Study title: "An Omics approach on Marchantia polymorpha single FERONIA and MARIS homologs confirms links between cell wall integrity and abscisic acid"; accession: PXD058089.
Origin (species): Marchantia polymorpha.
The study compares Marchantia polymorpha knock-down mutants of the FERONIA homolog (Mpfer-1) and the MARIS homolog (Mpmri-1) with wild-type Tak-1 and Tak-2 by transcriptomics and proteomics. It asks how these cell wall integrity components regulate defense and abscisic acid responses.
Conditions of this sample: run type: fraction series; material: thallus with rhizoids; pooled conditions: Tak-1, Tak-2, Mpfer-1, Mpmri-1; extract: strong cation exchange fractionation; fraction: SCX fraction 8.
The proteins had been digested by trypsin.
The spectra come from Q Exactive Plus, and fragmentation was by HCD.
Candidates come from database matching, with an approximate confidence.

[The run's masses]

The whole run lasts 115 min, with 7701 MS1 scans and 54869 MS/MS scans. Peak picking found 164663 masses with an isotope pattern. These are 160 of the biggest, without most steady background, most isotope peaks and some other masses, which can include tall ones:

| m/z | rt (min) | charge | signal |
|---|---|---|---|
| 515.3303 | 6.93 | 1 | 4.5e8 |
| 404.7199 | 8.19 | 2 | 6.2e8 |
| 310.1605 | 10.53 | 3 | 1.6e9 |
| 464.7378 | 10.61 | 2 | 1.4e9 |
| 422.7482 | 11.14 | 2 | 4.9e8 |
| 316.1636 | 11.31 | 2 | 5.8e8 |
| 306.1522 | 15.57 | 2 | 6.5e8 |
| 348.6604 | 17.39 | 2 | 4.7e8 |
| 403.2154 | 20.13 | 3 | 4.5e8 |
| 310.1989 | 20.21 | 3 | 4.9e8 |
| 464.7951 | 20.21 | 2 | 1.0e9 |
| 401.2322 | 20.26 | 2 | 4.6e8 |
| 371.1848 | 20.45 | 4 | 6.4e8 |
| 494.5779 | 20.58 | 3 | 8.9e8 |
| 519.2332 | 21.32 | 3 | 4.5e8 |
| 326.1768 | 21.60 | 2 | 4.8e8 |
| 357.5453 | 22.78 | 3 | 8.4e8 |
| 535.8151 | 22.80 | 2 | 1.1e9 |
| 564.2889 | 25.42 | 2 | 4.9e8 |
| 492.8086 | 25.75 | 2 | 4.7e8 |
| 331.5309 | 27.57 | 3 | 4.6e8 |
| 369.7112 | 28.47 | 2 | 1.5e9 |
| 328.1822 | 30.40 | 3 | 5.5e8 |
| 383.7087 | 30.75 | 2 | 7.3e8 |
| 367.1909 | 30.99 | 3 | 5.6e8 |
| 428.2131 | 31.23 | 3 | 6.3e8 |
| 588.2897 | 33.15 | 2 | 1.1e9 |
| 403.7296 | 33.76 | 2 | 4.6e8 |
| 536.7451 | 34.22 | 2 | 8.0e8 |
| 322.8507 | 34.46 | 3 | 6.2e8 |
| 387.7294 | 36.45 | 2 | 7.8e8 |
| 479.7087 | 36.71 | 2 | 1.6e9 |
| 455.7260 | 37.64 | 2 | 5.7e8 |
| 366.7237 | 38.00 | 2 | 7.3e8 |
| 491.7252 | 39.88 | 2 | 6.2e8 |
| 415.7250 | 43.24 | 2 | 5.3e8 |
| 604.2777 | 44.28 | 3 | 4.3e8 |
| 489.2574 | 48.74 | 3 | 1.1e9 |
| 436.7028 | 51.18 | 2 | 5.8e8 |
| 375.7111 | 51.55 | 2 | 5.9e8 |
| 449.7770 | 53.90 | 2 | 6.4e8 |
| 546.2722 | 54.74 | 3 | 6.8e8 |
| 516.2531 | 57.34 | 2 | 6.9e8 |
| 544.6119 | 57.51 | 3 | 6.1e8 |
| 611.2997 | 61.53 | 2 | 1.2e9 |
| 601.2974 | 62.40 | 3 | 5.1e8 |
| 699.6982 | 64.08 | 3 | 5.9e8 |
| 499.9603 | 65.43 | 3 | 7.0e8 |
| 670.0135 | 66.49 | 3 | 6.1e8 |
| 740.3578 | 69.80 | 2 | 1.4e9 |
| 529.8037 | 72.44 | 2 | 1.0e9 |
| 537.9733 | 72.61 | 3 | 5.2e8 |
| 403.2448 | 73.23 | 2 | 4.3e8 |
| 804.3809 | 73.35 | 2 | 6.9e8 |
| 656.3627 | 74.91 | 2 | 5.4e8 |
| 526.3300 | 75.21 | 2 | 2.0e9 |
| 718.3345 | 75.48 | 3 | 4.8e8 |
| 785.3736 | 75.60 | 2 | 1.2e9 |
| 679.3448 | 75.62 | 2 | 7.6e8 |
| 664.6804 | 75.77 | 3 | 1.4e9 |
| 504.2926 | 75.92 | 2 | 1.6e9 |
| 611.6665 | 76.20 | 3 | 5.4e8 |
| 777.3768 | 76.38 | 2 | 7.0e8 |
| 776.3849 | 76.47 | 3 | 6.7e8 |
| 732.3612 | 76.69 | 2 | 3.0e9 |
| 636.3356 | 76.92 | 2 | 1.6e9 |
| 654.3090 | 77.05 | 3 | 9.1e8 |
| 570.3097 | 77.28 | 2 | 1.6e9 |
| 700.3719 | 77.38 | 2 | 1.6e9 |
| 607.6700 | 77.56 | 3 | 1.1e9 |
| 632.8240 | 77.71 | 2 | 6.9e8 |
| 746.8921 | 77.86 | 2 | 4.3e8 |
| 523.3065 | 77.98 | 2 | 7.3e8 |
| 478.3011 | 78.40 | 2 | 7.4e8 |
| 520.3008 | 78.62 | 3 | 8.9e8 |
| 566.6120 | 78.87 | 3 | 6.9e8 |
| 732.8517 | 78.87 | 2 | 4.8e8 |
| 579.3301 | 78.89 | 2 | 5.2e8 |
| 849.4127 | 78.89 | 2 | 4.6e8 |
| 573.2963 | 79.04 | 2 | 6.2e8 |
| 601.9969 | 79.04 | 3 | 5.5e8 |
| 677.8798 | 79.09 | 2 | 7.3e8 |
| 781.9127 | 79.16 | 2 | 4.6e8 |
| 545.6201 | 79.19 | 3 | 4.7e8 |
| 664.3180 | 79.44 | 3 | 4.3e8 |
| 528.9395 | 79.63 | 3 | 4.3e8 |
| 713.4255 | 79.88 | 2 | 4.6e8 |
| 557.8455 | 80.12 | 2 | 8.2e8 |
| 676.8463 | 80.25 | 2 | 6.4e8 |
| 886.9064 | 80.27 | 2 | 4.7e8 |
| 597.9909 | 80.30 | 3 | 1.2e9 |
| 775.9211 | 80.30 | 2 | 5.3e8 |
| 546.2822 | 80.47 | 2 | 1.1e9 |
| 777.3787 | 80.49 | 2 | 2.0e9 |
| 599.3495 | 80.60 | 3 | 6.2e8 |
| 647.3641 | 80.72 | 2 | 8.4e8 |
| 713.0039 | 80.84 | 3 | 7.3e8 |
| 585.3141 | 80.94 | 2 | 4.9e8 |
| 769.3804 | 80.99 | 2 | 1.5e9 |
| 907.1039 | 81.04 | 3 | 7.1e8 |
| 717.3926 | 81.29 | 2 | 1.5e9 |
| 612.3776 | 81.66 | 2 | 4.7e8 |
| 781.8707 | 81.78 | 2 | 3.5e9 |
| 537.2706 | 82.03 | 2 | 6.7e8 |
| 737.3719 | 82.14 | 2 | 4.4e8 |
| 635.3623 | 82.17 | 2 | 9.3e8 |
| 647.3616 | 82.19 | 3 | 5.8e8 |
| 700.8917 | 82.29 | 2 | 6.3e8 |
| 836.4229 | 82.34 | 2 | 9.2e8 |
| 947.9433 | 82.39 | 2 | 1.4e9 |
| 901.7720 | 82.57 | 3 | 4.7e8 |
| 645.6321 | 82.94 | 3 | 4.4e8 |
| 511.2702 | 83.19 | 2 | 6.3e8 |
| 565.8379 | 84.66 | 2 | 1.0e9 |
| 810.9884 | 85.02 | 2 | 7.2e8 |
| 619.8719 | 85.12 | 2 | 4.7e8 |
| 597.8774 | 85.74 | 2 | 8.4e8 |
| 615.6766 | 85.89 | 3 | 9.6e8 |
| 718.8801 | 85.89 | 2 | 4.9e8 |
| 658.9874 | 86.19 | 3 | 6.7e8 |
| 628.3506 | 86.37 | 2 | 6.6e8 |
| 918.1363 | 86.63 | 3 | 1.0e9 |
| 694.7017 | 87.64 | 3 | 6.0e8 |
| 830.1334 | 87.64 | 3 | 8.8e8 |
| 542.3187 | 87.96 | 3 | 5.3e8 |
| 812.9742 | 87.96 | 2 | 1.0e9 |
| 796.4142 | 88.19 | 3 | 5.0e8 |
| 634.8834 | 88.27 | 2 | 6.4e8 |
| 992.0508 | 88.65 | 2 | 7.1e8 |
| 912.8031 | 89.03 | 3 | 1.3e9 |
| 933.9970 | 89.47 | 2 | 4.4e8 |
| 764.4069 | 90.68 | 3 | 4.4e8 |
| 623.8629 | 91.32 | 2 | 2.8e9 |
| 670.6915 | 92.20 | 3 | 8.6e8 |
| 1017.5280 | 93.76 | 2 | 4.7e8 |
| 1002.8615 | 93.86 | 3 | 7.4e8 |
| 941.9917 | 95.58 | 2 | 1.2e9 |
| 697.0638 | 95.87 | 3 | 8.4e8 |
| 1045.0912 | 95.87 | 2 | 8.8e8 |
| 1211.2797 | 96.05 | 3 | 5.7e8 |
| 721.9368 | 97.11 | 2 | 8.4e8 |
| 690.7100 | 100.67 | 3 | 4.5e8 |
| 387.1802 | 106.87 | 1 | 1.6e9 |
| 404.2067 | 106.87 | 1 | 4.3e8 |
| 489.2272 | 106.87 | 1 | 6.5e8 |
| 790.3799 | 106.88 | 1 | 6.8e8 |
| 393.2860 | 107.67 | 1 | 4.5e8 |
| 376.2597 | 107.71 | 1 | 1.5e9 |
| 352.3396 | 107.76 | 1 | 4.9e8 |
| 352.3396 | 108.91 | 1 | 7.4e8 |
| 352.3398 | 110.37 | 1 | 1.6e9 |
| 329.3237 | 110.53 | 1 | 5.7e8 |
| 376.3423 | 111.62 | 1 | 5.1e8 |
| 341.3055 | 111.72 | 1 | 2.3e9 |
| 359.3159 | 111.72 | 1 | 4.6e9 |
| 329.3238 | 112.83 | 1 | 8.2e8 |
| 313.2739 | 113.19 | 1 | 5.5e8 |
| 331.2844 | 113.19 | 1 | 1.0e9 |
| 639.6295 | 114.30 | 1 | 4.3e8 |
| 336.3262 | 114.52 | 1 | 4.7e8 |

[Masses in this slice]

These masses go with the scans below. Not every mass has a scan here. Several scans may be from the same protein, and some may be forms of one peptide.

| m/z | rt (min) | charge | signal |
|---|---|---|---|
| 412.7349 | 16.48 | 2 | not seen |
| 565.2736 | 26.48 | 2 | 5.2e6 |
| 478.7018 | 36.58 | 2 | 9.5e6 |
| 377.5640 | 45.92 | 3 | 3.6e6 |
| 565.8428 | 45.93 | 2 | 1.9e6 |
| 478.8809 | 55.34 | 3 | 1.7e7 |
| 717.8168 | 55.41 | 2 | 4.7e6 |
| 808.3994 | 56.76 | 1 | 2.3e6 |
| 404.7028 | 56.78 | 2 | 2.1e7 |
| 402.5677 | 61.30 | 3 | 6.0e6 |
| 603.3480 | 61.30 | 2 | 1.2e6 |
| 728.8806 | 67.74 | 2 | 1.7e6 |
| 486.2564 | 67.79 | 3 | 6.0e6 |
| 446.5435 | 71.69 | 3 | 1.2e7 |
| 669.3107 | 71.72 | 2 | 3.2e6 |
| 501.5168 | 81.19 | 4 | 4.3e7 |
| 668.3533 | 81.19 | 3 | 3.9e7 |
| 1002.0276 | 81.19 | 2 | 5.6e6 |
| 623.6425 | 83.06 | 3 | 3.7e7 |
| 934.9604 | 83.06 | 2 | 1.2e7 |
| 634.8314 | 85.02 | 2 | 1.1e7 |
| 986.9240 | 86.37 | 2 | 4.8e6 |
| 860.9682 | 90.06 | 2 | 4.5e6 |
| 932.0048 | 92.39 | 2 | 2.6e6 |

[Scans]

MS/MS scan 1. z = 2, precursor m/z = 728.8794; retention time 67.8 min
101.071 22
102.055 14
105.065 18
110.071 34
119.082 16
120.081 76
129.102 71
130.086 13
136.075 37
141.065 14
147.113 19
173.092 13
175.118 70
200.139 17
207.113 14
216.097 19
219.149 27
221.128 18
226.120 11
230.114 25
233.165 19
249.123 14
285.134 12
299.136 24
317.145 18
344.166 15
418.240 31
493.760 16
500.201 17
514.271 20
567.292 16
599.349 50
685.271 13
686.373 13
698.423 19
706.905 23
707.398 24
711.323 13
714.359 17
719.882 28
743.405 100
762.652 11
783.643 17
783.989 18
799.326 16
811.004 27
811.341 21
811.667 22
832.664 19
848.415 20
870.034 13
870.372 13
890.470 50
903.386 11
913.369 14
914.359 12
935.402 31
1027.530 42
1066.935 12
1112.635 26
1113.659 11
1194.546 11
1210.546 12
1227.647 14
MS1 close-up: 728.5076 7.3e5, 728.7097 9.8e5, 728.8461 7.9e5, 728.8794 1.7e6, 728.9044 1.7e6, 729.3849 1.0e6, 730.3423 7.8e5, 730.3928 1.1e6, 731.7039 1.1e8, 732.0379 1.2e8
Peak labels:
mz,ion
101.071,imm Q
110.071,imm H
120.081,imm F
175.118,y1
230.114,b2
299.136,b3-H2O
317.145,b3
418.240,y4
514.271,y9(2+)
567.292,b5
714.359,b6
719.882,parent-H2O(2+)
743.405,y7
890.470,y8
1027.530,y9
1227.647,y11
First choice: TQSLHFPLDAATR
Chance of being right: 0.99
Other candidates: none
From: Uncharacterized protein (AXG93_1860s1230, A0A176VEI6)

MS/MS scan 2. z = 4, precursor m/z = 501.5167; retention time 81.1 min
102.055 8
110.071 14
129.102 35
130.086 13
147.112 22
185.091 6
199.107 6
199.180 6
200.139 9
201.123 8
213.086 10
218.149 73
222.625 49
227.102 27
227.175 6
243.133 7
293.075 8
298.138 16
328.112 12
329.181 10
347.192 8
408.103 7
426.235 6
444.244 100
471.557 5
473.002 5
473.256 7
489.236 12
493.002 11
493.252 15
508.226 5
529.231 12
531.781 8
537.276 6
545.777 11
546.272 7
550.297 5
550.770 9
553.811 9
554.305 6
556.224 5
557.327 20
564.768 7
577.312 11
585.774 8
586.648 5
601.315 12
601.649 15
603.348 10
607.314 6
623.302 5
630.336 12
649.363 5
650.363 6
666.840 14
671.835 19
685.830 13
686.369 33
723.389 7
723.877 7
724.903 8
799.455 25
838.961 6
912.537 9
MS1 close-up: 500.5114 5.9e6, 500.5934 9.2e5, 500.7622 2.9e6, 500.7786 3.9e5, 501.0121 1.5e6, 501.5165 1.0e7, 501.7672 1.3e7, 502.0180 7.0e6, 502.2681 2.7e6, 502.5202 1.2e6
Peak labels:
mz,ion
102.055,imm E
110.071,imm H
129.102,y1-H2O
130.086,y1-NH3
147.112,y1
185.091,int. PD-CO
199.107,int. PE-CO
199.180,int. LL-CO
200.139,y2-H2O
201.123,y2-NH3
213.086,int. PD
218.149,y2
222.625,y4(2+)
227.102,int. PE
227.175,int. LL
243.133,int. LE
298.138,int. PEA
328.112,int. PDD
329.181,y3-H2O
347.192,y3
426.235,y4-H2O
444.244,y4
473.002,y17(4+)
473.256,y17(4+) isotope
553.811,y10(2+)
556.224,int. PDDLD
557.327,y5
603.348,y11(2+)
630.336,y17(3+)
686.369,y6
724.903,y13(2+)
799.455,y7
838.961,y15(2+)
912.537,y8
First choice: NPDDLDKVGHLLELPEAK
Chance of being right: 0.99
Other candidates: none
From: NAD-dependent epimerase/dehydratase domain-containing protein (AXG93_2772s1030, A0A176WGH7)

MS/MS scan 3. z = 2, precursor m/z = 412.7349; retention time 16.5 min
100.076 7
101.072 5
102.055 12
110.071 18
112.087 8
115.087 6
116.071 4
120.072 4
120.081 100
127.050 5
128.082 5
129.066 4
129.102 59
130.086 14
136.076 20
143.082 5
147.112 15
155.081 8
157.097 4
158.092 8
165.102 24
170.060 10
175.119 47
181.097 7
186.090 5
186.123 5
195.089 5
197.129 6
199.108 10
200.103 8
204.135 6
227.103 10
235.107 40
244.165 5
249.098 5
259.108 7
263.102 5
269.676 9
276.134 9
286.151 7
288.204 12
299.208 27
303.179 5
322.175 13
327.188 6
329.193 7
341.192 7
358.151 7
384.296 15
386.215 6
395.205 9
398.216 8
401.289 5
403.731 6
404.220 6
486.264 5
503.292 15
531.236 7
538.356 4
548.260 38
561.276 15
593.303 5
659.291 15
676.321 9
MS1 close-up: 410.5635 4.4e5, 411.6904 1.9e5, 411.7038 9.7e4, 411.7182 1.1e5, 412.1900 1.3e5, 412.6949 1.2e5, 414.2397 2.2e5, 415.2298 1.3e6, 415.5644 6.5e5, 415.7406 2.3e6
Peak labels: no ion series assigned
First choice: unknown

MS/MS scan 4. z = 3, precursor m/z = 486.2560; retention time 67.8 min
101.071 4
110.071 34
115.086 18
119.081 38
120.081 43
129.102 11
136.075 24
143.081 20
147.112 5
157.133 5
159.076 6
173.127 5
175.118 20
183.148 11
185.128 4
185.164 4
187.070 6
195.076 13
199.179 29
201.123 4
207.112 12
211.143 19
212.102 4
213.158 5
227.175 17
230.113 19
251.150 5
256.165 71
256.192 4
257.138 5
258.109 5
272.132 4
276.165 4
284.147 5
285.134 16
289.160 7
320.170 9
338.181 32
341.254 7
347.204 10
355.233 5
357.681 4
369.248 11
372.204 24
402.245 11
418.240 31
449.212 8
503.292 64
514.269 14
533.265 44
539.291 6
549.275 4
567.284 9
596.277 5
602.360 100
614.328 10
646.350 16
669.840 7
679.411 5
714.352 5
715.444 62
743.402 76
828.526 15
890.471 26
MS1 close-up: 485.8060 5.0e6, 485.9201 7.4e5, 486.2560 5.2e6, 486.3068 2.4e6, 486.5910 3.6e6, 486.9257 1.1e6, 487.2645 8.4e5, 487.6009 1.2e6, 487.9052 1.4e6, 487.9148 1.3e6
The same neutral mass as scan 1, at another charge and at about the same time. Shared peaks include scan 1's b2, b5, b6, y1, y4, y7, y8 and y9(2+).
Peak labels:
mz,ion
101.071,imm Q
110.071,imm H
120.081,imm F
175.118,y1
212.102,b2-H2O
230.113,b2
258.109,int. DAA
276.165,y2
284.147,b5(2+)
320.170,int. SLH-H2O
338.181,int. SLH
347.204,y3
357.681,b6(2+)
372.204,y7(2+)
418.240,y4
514.269,y9(2+)
533.265,y5
539.291,a5
549.275,b5-H2O
567.284,b5
614.328,y11(2+)
646.350,y6
669.840,y12-NH3(2+)
714.352,b6
743.402,y7
890.471,y8
First choice: TQSLHFPLDAATR
Chance of being right: 0.99
Other candidates: none
From: Uncharacterized protein (AXG93_1860s1230, A0A176VEI6)

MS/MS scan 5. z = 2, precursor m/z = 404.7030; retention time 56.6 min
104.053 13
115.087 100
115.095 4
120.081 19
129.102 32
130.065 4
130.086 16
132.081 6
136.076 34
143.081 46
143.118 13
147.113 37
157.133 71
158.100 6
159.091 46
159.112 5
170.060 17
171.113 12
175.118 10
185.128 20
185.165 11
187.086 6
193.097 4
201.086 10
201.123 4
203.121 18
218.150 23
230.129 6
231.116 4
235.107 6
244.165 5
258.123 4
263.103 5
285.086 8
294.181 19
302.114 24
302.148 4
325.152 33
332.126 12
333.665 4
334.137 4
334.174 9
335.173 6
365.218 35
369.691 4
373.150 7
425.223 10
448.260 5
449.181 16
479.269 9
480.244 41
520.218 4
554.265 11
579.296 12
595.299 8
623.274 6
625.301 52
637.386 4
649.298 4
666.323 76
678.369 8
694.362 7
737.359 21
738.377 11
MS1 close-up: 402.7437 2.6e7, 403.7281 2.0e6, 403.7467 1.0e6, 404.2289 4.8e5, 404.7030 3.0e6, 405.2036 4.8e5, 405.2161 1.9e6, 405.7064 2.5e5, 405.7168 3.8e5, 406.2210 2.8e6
Peak labels:
mz,ion
115.087,a2
120.081,imm F
129.102,y1-H2O
130.086,y1-NH3
143.081,b2
147.113,y1
159.091,imm W
201.123,y2-NH3
218.150,y2
230.129,int. AW-CO
235.107,int. DF-CO
258.123,int. AW
263.103,int. DF
302.114,int. WD
325.152,y5-NH3(2+)
333.665,y5(2+)
334.137,int. DFA
365.218,y3
373.150,int. AWD
449.181,int. WDF
480.244,y4
520.218,int. AWDF
649.298,y5-NH3
666.323,y5
737.359,y6
First choice: AAWDFAK
Chance of being right: 0.99
Other candidates: none
From: NAD-dependent epimerase/dehydratase domain-containing protein (AXG93_2772s1030, A0A176WGH7)

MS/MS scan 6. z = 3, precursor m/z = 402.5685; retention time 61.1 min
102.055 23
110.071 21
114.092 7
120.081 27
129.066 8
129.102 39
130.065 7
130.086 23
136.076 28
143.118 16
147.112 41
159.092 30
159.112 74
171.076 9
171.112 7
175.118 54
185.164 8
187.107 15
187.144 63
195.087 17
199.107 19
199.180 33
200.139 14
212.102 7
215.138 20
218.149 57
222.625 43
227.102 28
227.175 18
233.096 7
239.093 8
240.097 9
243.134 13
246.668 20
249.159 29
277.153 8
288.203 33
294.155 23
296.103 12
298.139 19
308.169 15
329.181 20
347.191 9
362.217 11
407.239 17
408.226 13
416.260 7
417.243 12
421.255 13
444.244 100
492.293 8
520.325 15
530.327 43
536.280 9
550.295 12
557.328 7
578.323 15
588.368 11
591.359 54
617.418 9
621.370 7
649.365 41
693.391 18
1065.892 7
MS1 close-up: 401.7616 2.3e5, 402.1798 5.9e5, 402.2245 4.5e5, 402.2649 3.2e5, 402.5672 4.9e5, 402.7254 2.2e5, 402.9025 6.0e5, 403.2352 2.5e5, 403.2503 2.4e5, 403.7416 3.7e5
Relative to scan 2, this peptide measures about 797.35 Da lighter. Shared peaks include scan 2's y1, y2, y3, y4, y4(2+) and y5.
Peak labels:
mz,ion
102.055,imm E
110.071,imm H
129.102,a2
130.086,y1-NH3
147.112,y1
200.139,y2-H2O
218.149,y2
222.625,y4(2+)
294.155,b3
298.139,int. PEA
308.169,int. GHL
329.181,y3-H2O
347.191,y3
407.239,b4
421.255,int. GHLL
444.244,y4
520.325,b5
557.328,y5
621.370,a6
649.365,b6
First choice: VGHLLELPEAK
Chance of being right: 0.99
Other candidates: none
From: NAD-dependent epimerase/dehydratase domain-containing protein (AXG93_2772s1030, A0A176WGH7)

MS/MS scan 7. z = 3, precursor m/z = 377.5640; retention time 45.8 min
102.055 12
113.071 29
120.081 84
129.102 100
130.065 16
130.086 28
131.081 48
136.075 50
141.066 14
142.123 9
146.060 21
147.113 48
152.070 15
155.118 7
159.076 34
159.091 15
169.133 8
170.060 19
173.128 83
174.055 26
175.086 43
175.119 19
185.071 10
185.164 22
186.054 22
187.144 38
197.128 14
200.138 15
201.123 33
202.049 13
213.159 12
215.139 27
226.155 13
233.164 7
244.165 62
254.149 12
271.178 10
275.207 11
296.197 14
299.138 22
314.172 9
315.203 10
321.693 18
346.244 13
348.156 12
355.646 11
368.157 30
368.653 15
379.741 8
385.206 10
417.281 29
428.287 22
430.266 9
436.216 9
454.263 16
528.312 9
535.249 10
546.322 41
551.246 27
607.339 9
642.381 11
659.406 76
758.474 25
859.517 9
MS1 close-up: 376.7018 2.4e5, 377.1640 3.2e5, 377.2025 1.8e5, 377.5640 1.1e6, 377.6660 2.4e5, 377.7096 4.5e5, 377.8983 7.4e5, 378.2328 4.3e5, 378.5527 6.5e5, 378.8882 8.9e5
Peak labels:
mz,ion
102.055,imm E
129.102,y1-H2O
130.086,y1-NH3
131.081,a2
141.066,b2-H2O
147.113,y1
159.076,b2
244.165,a3
254.149,b3-H2O
271.178,int. AAK
275.207,y2
314.172,int. LEA
321.693,y6-NH3(2+)
346.244,y3
379.741,y7(2+)
385.206,int. LEAA
417.281,y4
430.266,y8(2+)
454.263,b5-H2O
528.312,y5-H2O
546.322,y5
642.381,y6-NH3
659.406,y6
758.474,y7
859.517,y8
First choice: GTLTVLEAAKK
Chance of being right: 0.99
Other candidates: none
From: NAD-dependent epimerase/dehydratase domain-containing protein (AXG93_2772s1030, A0A176WGH7)

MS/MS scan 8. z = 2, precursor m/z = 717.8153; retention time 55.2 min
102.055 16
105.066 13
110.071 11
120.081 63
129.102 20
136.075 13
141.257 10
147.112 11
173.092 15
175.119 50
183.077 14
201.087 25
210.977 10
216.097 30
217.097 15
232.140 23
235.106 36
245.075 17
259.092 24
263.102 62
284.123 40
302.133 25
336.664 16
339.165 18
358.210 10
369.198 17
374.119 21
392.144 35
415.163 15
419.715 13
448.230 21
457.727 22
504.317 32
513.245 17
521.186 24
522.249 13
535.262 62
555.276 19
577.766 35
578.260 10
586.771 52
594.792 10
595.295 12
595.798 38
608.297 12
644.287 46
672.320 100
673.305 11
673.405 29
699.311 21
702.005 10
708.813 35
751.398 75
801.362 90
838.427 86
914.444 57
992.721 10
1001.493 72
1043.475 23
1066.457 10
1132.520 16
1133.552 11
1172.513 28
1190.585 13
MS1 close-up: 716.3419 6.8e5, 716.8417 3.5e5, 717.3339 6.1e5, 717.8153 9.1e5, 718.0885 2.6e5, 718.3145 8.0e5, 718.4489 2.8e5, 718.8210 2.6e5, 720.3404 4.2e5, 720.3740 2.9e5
Peak labels:
mz,ion
102.055,imm E
110.071,imm H
120.081,imm F
175.119,y1
235.106,a2
245.075,int. DE
259.092,int. EE
263.102,b2
336.664,y5(2+)
374.119,int. DEE
392.144,b3
448.230,y3
457.727,y7(2+)
513.245,y8-H2O(2+)
521.186,b4
522.249,y8(2+)
535.262,y4
577.766,y9-H2O(2+)
578.260,y9-NH3(2+)
586.771,y9(2+)
644.287,y10(2+)
672.320,y5
708.813,parent-H2O(2+)
801.362,y6
914.444,y7
First choice: FDEELEHSSWR
Chance of being right: 0.99
Other candidates: none
From: Uncharacterized protein (AXG93_1860s1230, A0A176VEI6)

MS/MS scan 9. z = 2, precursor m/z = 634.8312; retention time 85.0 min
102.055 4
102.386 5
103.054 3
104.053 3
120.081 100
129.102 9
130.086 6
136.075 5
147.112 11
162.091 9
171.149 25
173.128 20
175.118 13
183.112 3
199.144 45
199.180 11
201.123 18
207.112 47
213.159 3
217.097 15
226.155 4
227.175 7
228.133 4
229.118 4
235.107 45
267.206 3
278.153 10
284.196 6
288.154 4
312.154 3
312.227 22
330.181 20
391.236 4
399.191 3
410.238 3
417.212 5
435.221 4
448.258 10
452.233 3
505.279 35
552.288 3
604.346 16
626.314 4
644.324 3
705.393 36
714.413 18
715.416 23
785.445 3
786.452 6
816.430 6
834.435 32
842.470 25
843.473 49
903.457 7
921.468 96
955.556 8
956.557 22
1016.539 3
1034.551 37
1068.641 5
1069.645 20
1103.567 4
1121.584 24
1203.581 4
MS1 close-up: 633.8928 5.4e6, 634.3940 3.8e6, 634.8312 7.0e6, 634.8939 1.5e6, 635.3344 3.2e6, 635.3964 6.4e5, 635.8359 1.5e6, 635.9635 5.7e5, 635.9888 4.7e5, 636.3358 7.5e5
Peak labels:
mz,ion
102.055,imm E
104.053,imm M
120.081,imm F
129.102,y1-H2O
130.086,y1-NH3
147.112,y1
173.128,int. SL-CO
183.112,int. SL-H2O
201.123,int. SL
207.112,a2
217.097,b2-H2O
228.133,int. GGL
235.107,b2
278.153,y2
288.154,int. SLS
330.181,b3-H2O
391.236,y3
417.212,b4-H2O
435.221,b4
448.258,y4
452.233,y9-H2O(2+)
505.279,y5
552.288,y11-H2O(2+)
604.346,y6
626.314,parent-NH3(2+)
705.393,y7
816.430,y8-H2O
834.435,y8
903.457,y9-H2O
921.468,y9
1016.539,y10-H2O
1034.551,y10
1103.567,y11-H2O
1121.584,y11
First choice: FSLSETVGGLMK
Chance of being right: 0.99
Other candidates: none
From: Uncharacterized protein (AXG93_1860s1230, A0A176VEI6)
Likely interfering peptide: VVLLGAPLTLDR [z=2] - y1 175.118, b2 199.144, b3 312.227, y6 714.413, y7 785.445, y8 842.470, y9 955.556, y10 1068.641

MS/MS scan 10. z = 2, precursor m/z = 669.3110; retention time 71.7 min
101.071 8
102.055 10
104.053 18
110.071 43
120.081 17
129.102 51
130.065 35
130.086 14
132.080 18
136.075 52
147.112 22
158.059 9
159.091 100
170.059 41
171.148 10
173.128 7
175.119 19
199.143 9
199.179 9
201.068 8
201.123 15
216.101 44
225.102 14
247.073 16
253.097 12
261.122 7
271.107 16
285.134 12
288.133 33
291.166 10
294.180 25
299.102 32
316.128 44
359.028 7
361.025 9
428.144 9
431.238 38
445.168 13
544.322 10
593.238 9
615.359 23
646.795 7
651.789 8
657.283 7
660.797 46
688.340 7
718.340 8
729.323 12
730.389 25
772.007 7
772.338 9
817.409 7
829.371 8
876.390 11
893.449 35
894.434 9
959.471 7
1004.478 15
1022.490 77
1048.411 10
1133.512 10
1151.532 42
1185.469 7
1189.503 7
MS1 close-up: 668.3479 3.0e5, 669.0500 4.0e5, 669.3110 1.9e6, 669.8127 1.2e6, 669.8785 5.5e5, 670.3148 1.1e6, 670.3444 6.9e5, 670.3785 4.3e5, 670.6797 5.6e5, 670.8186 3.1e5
Peak labels:
mz,ion
102.055,imm E
110.071,imm H
120.081,imm F
129.102,y1-H2O
130.086,y1-NH3
136.075,imm Y
147.112,y1
159.091,imm W
285.134,int. HF
288.133,a2
294.180,y2
316.128,b2
431.238,y3
445.168,b3
544.322,y4
615.359,y5
660.797,parent-NH3(2+)
730.389,y6
893.449,y7
1004.478,y8-H2O
1022.490,y8
1133.512,y9-H2O
1151.532,y9
First choice: WEEYDALHFK
Chance of being right: 0.99
Other candidates: none
From: Uncharacterized protein (AXG93_1860s1230, A0A176VEI6)

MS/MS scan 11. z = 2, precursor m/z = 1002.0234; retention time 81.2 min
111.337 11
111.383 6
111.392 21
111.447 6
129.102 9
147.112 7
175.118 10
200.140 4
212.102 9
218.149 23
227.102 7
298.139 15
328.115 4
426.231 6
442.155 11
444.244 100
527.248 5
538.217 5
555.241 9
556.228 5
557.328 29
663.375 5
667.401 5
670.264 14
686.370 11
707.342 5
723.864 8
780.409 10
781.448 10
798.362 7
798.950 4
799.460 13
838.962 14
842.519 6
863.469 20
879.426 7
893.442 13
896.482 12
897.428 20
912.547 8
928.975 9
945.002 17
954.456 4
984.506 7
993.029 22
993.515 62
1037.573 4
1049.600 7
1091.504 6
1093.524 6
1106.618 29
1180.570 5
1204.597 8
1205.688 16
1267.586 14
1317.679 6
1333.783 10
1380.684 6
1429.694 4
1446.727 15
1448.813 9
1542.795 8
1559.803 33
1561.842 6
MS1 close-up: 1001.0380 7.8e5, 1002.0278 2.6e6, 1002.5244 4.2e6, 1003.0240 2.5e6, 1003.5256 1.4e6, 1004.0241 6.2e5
The same neutral mass as scan 2, at another charge and at about the same time. Shared peaks include scan 2's y1, y2, y4, y5, y6, y7, y8 and y15(2+).
Peak labels:
mz,ion
129.102,y1-H2O
147.112,y1
200.140,y2-H2O
212.102,b2
218.149,y2
227.102,int. PE
298.139,int. PEA
328.115,int. PDD
426.231,y4-H2O
442.155,b4
444.244,y4
527.248,a5
538.217,b5-NH3
555.241,b5
556.228,int. PDDLD
557.328,y5
667.401,y12(2+)
670.264,b6
686.370,y6
723.864,b13(2+)
780.409,b14(2+)
781.448,y14(2+)
798.362,b7
799.460,y7
838.962,y15(2+)
879.426,b8-H2O
893.442,b16(2+)
896.482,y16(2+)
897.428,b8
912.547,y8
928.975,b17(2+)
945.002,y17(2+)
954.456,b9
993.029,parent-H2O(2+)
993.515,parent-NH3(2+)
1049.600,y9
1091.504,b10
1106.618,y10
1204.597,b11
1205.688,y11
1317.679,b12
1333.783,y12
1429.694,b13-NH3
1446.727,b13
1448.813,y13
1542.795,b14-NH3
1559.803,b14
First choice: NPDDLDKVGHLLELPEAK
Chance of being right: 0.99
Other candidates: none
From: NAD-dependent epimerase/dehydratase domain-containing protein (AXG93_2772s1030, A0A176WGH7)

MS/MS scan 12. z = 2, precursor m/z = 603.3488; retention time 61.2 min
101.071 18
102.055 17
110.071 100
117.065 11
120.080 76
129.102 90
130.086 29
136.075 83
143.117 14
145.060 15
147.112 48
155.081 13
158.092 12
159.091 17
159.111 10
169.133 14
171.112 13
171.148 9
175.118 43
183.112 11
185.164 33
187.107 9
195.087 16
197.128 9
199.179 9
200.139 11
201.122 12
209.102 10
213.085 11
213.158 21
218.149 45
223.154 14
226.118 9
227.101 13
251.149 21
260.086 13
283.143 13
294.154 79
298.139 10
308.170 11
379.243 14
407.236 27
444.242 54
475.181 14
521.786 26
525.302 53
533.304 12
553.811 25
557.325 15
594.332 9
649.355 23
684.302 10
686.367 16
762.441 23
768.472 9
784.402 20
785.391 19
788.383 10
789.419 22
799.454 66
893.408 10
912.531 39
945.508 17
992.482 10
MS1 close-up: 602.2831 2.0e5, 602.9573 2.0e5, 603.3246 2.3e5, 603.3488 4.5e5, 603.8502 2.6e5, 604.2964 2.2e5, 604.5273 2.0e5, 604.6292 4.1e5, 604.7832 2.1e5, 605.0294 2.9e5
Same neutral mass as scan 6, at another charge and at about the same time. Shared peaks include scan 6's b3, b4, b6, y1, y2, y4 and y5.
Peak labels:
mz,ion
102.055,imm E
110.071,imm H
129.102,a2
130.086,y1-NH3
147.112,y1
195.087,int. GH
200.139,y2-H2O
201.122,y2-NH3
218.149,y2
223.154,int. HL-CO
227.101,int. PE
251.149,int. HL
294.154,b3
298.139,int. PEA
308.170,int. GHL
379.243,a4
407.236,b4
444.242,y4
525.302,y9(2+)
553.811,y10(2+)
557.325,y5
594.332,parent-H2O(2+)
649.355,b6
686.367,y6
762.441,b7
799.454,y7
912.531,y8
First choice: VGHLLELPEAK
Chance of being right: 0.99
Other candidates: none
From: NAD-dependent epimerase/dehydratase domain-containing protein (AXG93_2772s1030, A0A176WGH7)

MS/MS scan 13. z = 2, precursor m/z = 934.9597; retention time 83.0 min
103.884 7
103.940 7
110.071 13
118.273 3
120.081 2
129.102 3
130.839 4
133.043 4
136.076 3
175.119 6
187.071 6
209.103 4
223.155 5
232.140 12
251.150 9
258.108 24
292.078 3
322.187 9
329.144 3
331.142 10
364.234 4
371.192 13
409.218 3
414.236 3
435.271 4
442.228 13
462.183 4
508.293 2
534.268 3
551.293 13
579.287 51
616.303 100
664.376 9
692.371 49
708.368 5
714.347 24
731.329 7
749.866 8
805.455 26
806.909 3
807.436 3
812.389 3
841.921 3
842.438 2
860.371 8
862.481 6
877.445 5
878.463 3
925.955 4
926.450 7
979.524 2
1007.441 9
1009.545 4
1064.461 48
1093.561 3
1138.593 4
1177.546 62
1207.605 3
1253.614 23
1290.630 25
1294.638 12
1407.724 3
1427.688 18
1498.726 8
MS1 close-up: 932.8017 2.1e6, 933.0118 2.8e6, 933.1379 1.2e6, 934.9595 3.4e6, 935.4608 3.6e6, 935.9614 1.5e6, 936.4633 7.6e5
Peak labels:
mz,ion
110.071,imm H
120.081,imm F
175.119,y1
187.071,b2
209.103,int. AH
223.155,int. HI-CO
232.140,y2
251.150,int. HI
258.108,b3
322.187,int. LAH
364.234,int. HII
371.192,b4
414.236,a5
435.271,int. LAHI
442.228,b5
551.293,a6
579.287,b6
616.303,y6
664.376,a7
692.371,b7
714.347,y13(2+)
731.329,y7
749.866,y14(2+)
805.455,b8
841.921,y16(2+)
860.371,y8
862.481,b9
877.445,y17(2+)
925.955,parent-H2O(2+)
926.450,parent-NH3(2+)
1007.441,y9
1009.545,b10
1064.461,y10
1138.593,b11
1177.546,y11
1253.614,b12
1290.630,y12
1427.688,y13
1498.726,y14
First choice: DAALAHIIGFEDPSAEGR
Chance of being right: 0.99
Other candidates: none
From: NAD-dependent epimerase/dehydratase domain-containing protein (AXG93_2772s1030, A0A176WGH7)

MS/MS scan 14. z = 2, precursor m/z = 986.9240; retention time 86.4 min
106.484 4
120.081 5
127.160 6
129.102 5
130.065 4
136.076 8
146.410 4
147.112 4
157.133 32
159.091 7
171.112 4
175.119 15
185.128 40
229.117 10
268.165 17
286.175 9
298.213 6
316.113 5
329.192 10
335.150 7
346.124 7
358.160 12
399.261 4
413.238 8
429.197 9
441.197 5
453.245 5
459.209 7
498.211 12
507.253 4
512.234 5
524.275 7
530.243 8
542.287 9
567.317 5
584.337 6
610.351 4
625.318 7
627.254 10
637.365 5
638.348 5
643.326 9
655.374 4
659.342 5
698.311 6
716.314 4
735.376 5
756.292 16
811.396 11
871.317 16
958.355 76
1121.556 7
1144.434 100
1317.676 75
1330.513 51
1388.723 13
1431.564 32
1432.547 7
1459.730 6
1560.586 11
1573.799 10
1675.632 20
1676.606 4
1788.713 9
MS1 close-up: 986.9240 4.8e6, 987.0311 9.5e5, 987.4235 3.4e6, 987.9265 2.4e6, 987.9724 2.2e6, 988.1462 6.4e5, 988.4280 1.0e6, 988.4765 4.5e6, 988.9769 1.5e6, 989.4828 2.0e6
Peak labels:
mz,ion
136.076,imm Y
157.133,a2
159.091,imm W
175.119,y1
185.128,b2
229.117,int. LD
298.213,b3
335.150,y2
346.124,int. DET
358.160,int. LDE
413.238,b4
459.209,int. LDET
498.211,y3
524.275,b5-H2O
625.318,b6-H2O
627.254,y4
643.326,b6
756.292,y5
811.396,b7-H2O
871.317,y6
958.355,y7
1144.434,y8
1330.513,y9
1431.564,y10
1675.632,y12
1788.713,y13
First choice: AILDETWWSDEEYC(+57.02)R
Chance of being right: 0.99
Other candidates: none
From: NAD-dependent epimerase/dehydratase domain-containing protein (AXG93_2772s1030, A0A176WGH7)
Likely interfering peptide: ATLINAAPVGSLEASFTPGR [z=2] - b3 286.175, y3 329.192, b4 399.261, b6 584.337, b7 655.374, y7 735.376, y11 1121.556, y13 1317.676, y14 1388.723, y16 1573.799

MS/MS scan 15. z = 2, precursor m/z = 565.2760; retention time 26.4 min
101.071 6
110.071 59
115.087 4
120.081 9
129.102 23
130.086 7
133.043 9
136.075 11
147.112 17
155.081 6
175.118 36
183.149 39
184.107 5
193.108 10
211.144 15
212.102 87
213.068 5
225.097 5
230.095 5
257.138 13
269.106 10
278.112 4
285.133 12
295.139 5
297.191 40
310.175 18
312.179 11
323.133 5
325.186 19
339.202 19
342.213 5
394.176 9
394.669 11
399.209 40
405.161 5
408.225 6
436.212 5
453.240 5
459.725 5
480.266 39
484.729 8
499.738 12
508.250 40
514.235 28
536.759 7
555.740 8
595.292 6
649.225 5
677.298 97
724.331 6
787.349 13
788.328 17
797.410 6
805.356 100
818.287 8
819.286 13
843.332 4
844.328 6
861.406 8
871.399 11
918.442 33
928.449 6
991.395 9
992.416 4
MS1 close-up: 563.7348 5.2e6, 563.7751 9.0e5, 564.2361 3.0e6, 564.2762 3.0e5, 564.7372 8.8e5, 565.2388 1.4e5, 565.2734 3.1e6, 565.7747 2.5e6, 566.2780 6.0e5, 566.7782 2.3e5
Peak labels:
mz,ion
101.071,imm Q
110.071,imm H
136.075,imm Y
155.081,int. GP
175.118,y1
183.149,int. PL-CO
184.107,a3
211.144,int. PL
212.102,b3
225.097,int. SH
297.191,a4
312.179,y2
325.186,b4
339.202,int. PLQ
394.176,y6-H2O(2+)
394.669,y6-NH3(2+)
399.209,y3
453.240,b5
459.725,y7(2+)
499.738,y8-NH3(2+)
508.250,y8(2+)
514.235,y4
536.759,y9(2+)
677.298,y5
787.349,y6-H2O
788.328,y6-NH3
805.356,y6
918.442,y7
First choice: GGPLQYDSHR
Chance of being right: 0.90
Other candidates: none
From: Uncharacterized protein (AXG93_1860s1230, A0A176VEI6)

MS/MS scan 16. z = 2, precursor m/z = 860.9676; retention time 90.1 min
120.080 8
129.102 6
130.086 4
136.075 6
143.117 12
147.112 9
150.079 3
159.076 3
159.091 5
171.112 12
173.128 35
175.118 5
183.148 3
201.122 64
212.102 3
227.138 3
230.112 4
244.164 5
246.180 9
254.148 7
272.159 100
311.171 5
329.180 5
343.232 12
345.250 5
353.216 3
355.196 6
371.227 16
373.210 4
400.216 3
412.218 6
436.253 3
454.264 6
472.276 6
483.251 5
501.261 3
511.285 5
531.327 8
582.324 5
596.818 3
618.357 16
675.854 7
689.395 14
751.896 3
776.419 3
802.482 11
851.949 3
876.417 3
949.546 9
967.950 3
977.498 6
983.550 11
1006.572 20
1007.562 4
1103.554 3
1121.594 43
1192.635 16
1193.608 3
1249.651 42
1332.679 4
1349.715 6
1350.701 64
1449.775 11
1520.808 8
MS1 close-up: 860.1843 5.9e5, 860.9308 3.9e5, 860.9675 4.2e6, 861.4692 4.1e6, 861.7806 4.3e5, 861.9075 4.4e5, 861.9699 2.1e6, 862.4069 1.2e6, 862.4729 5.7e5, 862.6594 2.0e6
Peak labels:
mz,ion
120.080,imm F
129.102,y1-H2O
130.086,y1-NH3
143.117,int. VA-CO
147.112,y1
159.076,int. TG
159.091,imm W
171.112,int. VA
173.128,a2
201.122,b2
212.102,int. TGA-H2O
230.112,int. TGA
244.164,a3
246.180,y2
254.148,b3-H2O
272.159,b3
329.180,int. AVTG
343.232,a4
345.250,y3
353.216,b4-H2O
371.227,b4
454.264,b5-H2O
472.276,b5
511.285,b6-H2O
531.327,y4
582.324,b7-H2O
596.818,y11(2+)
618.357,y5
675.854,y13(2+)
689.395,y6
751.896,y15-H2O(2+)
802.482,y7
851.949,parent-H2O(2+)
949.546,y8
1006.572,y9
1121.594,y10
1192.635,y11
1249.651,y12
1332.679,y13-H2O
1350.701,y13
1449.775,y14
1520.808,y15
First choice: TVAVTGAN(+0.98)GFLASWVVK
Chance of being right: 0.99
Other candidates: none
From: NAD-dependent epimerase/dehydratase domain-containing protein (AXG93_2772s1030, A0A176WGH7)

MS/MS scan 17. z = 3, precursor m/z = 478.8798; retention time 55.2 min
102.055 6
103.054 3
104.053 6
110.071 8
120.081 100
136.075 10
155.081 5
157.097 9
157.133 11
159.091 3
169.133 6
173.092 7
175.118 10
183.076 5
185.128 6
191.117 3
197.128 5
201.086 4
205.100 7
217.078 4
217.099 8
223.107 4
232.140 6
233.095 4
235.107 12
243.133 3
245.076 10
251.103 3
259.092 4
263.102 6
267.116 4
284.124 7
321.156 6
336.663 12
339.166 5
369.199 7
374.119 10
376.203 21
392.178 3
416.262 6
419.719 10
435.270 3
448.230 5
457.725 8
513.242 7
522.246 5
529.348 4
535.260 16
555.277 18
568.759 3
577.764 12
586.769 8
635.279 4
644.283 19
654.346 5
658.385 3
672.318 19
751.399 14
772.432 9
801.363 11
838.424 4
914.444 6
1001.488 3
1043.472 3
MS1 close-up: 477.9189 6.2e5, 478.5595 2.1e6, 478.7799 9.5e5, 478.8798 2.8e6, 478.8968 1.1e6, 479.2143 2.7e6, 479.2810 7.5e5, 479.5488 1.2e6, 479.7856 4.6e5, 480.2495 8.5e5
The same neutral mass as scan 8, in a different charge state and at about the same time. Recurring here: scan 8's y5, y5(2+), y6, y7, y7(2+), y8(2+), y9(2+) and y10(2+).
Peak labels:
mz,ion
102.055,imm E
110.071,imm H
120.081,imm F
159.091,imm W
175.118,y1
235.107,a2
243.133,int. EL
245.076,int. DE
259.092,int. EE
263.102,b2
336.663,y5(2+)
374.119,int. DEE
392.178,y6-H2O(2+)
448.230,y3
457.725,y7(2+)
513.242,y8-H2O(2+)
522.246,y8(2+)
535.260,y4
577.764,y9-H2O(2+)
586.769,y9(2+)
635.279,y10-H2O(2+)
644.283,y10(2+)
672.318,y5
801.363,y6
914.444,y7
First choice: FDEELEHSSWR
Chance of being right: 0.99
Other candidates: none
From: Uncharacterized protein (AXG93_1860s1230, A0A176VEI6)
Likely interfering peptide: EATMYSPVWHGR [z=3] - b2 201.086, y2 232.140, y3 369.199, y4 555.277, y5 654.346, y6 751.399, y7 838.424, y8 1001.488

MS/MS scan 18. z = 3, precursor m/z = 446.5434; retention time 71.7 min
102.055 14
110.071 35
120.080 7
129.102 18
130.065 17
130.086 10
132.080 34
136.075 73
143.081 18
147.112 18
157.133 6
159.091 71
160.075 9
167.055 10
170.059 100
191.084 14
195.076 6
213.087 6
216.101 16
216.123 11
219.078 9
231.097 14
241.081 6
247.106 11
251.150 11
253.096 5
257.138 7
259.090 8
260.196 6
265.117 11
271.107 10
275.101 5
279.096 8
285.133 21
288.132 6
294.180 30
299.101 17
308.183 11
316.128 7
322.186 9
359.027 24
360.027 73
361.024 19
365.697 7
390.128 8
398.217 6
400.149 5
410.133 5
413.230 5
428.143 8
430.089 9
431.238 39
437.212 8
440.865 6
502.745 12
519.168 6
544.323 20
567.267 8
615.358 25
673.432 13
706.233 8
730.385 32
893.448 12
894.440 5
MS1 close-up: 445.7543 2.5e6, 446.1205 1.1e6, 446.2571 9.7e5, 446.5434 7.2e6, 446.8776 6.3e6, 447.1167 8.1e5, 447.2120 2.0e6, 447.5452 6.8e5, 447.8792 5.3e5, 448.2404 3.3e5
The same neutral mass as scan 10, in a different charge state and at about the same time. The peaks in common include that scan's b2, y1, y2, y3, y4, y5, y6 and y7.
Peak labels:
mz,ion
102.055,imm E
110.071,imm H
120.080,imm F
129.102,y1-H2O
130.086,y1-NH3
136.075,imm Y
147.112,y1
159.091,imm W
216.123,y3(2+)
231.097,int. EE-CO
241.081,int. EE-H2O
251.150,int. LH
257.138,int. HF-CO
259.090,int. EE
279.096,int. YD
285.133,int. HF
288.132,a2
294.180,y2
308.183,y5(2+)
316.128,b2
322.186,int. ALH
365.697,y6(2+)
398.217,int. LHF
413.230,y3-H2O
431.238,y3
437.212,int. DALH
440.865,parent-NH3(3+)
502.745,y8-H2O(2+)
544.323,y4
567.267,y9-H2O(2+)
615.358,y5
730.385,y6
893.448,y7
First choice: WEEYDALHFK
Chance of being right: 0.99
Other candidates: none
From: Uncharacterized protein (AXG93_1860s1230, A0A176VEI6)

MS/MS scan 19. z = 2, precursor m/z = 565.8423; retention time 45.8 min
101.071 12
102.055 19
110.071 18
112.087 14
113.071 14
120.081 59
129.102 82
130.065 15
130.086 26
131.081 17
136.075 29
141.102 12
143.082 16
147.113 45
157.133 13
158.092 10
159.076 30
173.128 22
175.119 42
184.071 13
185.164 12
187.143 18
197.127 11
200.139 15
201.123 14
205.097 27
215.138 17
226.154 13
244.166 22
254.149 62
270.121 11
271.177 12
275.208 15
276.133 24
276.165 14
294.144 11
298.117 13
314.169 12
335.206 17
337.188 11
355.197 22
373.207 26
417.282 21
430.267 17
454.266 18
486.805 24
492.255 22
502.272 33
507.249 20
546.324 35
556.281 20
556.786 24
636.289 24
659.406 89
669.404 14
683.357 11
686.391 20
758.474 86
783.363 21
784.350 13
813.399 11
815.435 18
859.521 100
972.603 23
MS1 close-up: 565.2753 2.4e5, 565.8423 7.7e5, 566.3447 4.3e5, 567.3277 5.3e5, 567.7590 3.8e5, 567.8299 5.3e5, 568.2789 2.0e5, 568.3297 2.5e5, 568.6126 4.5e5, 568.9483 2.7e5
Same neutral mass as scan 7, in a different charge state and at about the same time. The peaks in common include scan 7's y1, y2, y4, y5, y6, y7, y8 and y8(2+).
Peak labels:
mz,ion
102.055,imm E
129.102,y1-H2O
130.086,y1-NH3
131.081,a2
143.082,int. AA
147.113,y1
159.076,b2
173.128,int. TV-CO
187.143,int. TL-CO
197.127,int. TL-H2O
200.139,int. AK
201.123,int. TV
215.138,int. TL
244.166,a3
254.149,b3-H2O
271.177,int. AAK
275.208,y2
314.169,int. LEA
355.197,b4-H2O
373.207,b4
417.282,y4
430.267,y8(2+)
454.266,b5-H2O
486.805,y9(2+)
546.324,y5
659.406,y6
758.474,y7
859.521,y8
972.603,y9
First choice: GTLTVLEAAKK
Chance of being right: 0.99
Other candidates: none
From: NAD-dependent epimerase/dehydratase domain-containing protein (AXG93_2772s1030, A0A176WGH7)

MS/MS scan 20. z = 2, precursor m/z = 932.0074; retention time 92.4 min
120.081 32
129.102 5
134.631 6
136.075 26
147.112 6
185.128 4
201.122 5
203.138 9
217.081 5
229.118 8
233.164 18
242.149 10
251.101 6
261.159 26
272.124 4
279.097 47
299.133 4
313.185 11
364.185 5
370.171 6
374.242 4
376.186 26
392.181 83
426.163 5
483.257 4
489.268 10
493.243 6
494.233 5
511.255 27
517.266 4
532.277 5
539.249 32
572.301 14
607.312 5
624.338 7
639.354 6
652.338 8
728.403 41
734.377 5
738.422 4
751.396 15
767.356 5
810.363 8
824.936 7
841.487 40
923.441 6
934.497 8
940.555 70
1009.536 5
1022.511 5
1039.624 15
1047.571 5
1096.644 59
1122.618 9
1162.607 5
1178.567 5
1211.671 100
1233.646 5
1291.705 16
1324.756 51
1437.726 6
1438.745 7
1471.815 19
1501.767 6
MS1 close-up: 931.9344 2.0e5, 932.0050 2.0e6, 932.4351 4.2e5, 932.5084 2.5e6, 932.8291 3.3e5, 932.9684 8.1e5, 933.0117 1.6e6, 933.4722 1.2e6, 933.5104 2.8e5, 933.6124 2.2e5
Peak labels:
mz,ion
120.081,imm F
136.075,imm Y
185.128,y2-H2O
201.122,int. DL-CO
203.138,y2
229.118,int. DL
233.164,int. LF-CO
251.101,a2
261.159,int. LF
272.124,int. DGV
279.097,b2
299.133,int. PNS
364.185,a3
370.171,int. PNSA
374.242,int. LFI
376.186,int. DLF
392.181,b3
483.257,int. PNSAL
489.268,int. DLFI
511.255,a4
539.249,b4
572.301,y6
624.338,a5
652.338,b5
728.403,y7
767.356,b6
841.487,y8
923.441,b8
940.555,y9
1022.511,b9
1039.624,y10
1096.644,y11
1211.671,y12
1291.705,b11
1324.756,y13
1471.815,y14
First choice: YDLFIDGVVIRPNSALA
Chance of being right: 0.99
Other candidates: none
From: Uncharacterized protein (AXG93_1860s1230, A0A176VEI6)

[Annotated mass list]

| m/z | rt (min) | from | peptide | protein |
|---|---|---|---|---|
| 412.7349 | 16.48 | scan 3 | unassigned | - |
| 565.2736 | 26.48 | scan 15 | GGPLQYDSHR | Uncharacterized protein (A0A176VEI6) |
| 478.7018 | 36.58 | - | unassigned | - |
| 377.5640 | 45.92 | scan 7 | GTLTVLEAAKK | NAD-dependent epimerase/dehydratase domain-containing protein (A0A176WGH7) |
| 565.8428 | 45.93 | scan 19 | GTLTVLEAAKK | NAD-dependent epimerase/dehydratase domain-containing protein (A0A176WGH7) |
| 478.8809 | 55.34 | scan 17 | FDEELEHSSWR | Uncharacterized protein (A0A176VEI6) |
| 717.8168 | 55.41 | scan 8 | FDEELEHSSWR | Uncharacterized protein (A0A176VEI6) |
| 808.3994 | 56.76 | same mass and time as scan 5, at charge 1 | AAWDFAK | NAD-dependent epimerase/dehydratase domain-containing protein (A0A176WGH7) |
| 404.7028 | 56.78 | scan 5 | AAWDFAK | NAD-dependent epimerase/dehydratase domain-containing protein (A0A176WGH7) |
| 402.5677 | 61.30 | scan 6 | VGHLLELPEAK | NAD-dependent epimerase/dehydratase domain-containing protein (A0A176WGH7) |
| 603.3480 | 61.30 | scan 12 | VGHLLELPEAK | NAD-dependent epimerase/dehydratase domain-containing protein (A0A176WGH7) |
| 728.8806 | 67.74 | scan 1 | TQSLHFPLDAATR | Uncharacterized protein (A0A176VEI6) |
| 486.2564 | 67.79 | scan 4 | TQSLHFPLDAATR | Uncharacterized protein (A0A176VEI6) |
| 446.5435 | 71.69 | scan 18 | WEEYDALHFK | Uncharacterized protein (A0A176VEI6) |
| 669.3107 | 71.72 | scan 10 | WEEYDALHFK | Uncharacterized protein (A0A176VEI6) |
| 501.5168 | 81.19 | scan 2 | NPDDLDKVGHLLELPEAK | NAD-dependent epimerase/dehydratase domain-containing protein (A0A176WGH7) |
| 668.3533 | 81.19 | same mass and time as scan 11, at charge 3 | NPDDLDKVGHLLELPEAK | NAD-dependent epimerase/dehydratase domain-containing protein (A0A176WGH7) |
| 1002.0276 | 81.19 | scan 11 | NPDDLDKVGHLLELPEAK | NAD-dependent epimerase/dehydratase domain-containing protein (A0A176WGH7) |
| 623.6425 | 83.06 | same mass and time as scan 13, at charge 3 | DAALAHIIGFEDPSAEGR | NAD-dependent epimerase/dehydratase domain-containing protein (A0A176WGH7) |
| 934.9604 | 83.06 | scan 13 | DAALAHIIGFEDPSAEGR | NAD-dependent epimerase/dehydratase domain-containing protein (A0A176WGH7) |
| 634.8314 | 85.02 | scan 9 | FSLSETVGGLMK | Uncharacterized protein (A0A176VEI6) |
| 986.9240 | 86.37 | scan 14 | AILDETWWSDEEYC(+57.02)R | NAD-dependent epimerase/dehydratase domain-containing protein (A0A176WGH7) |
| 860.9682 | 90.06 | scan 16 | TVAVTGAN(+0.98)GFLASWVVK | NAD-dependent epimerase/dehydratase domain-containing protein (A0A176WGH7) |
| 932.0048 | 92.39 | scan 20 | YDLFIDGVVIRPNSALA | Uncharacterized protein (A0A176VEI6) |

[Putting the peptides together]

- Scans 1, 4, 8, 9, 10, 15, 17, 18 and 20: 6 peptides of Uncharacterized protein (AXG93_1860s1230, A0A176VEI6). These scans cover residues 246-257, 341-350, 443-453, 469-481, 489-498 and 524-540 of its 540 residues.
- Scans 2, 5, 6, 7, 11, 12, 13, 14, 16 and 19: 7 peptides of NAD-dependent epimerase/dehydratase domain-containing protein (AXG93_2772s1030, A0A176WGH7). These scans cover residues 5-21, 36-53, 105-115, 143-157, 173-179 and 232-249 of its 324 residues.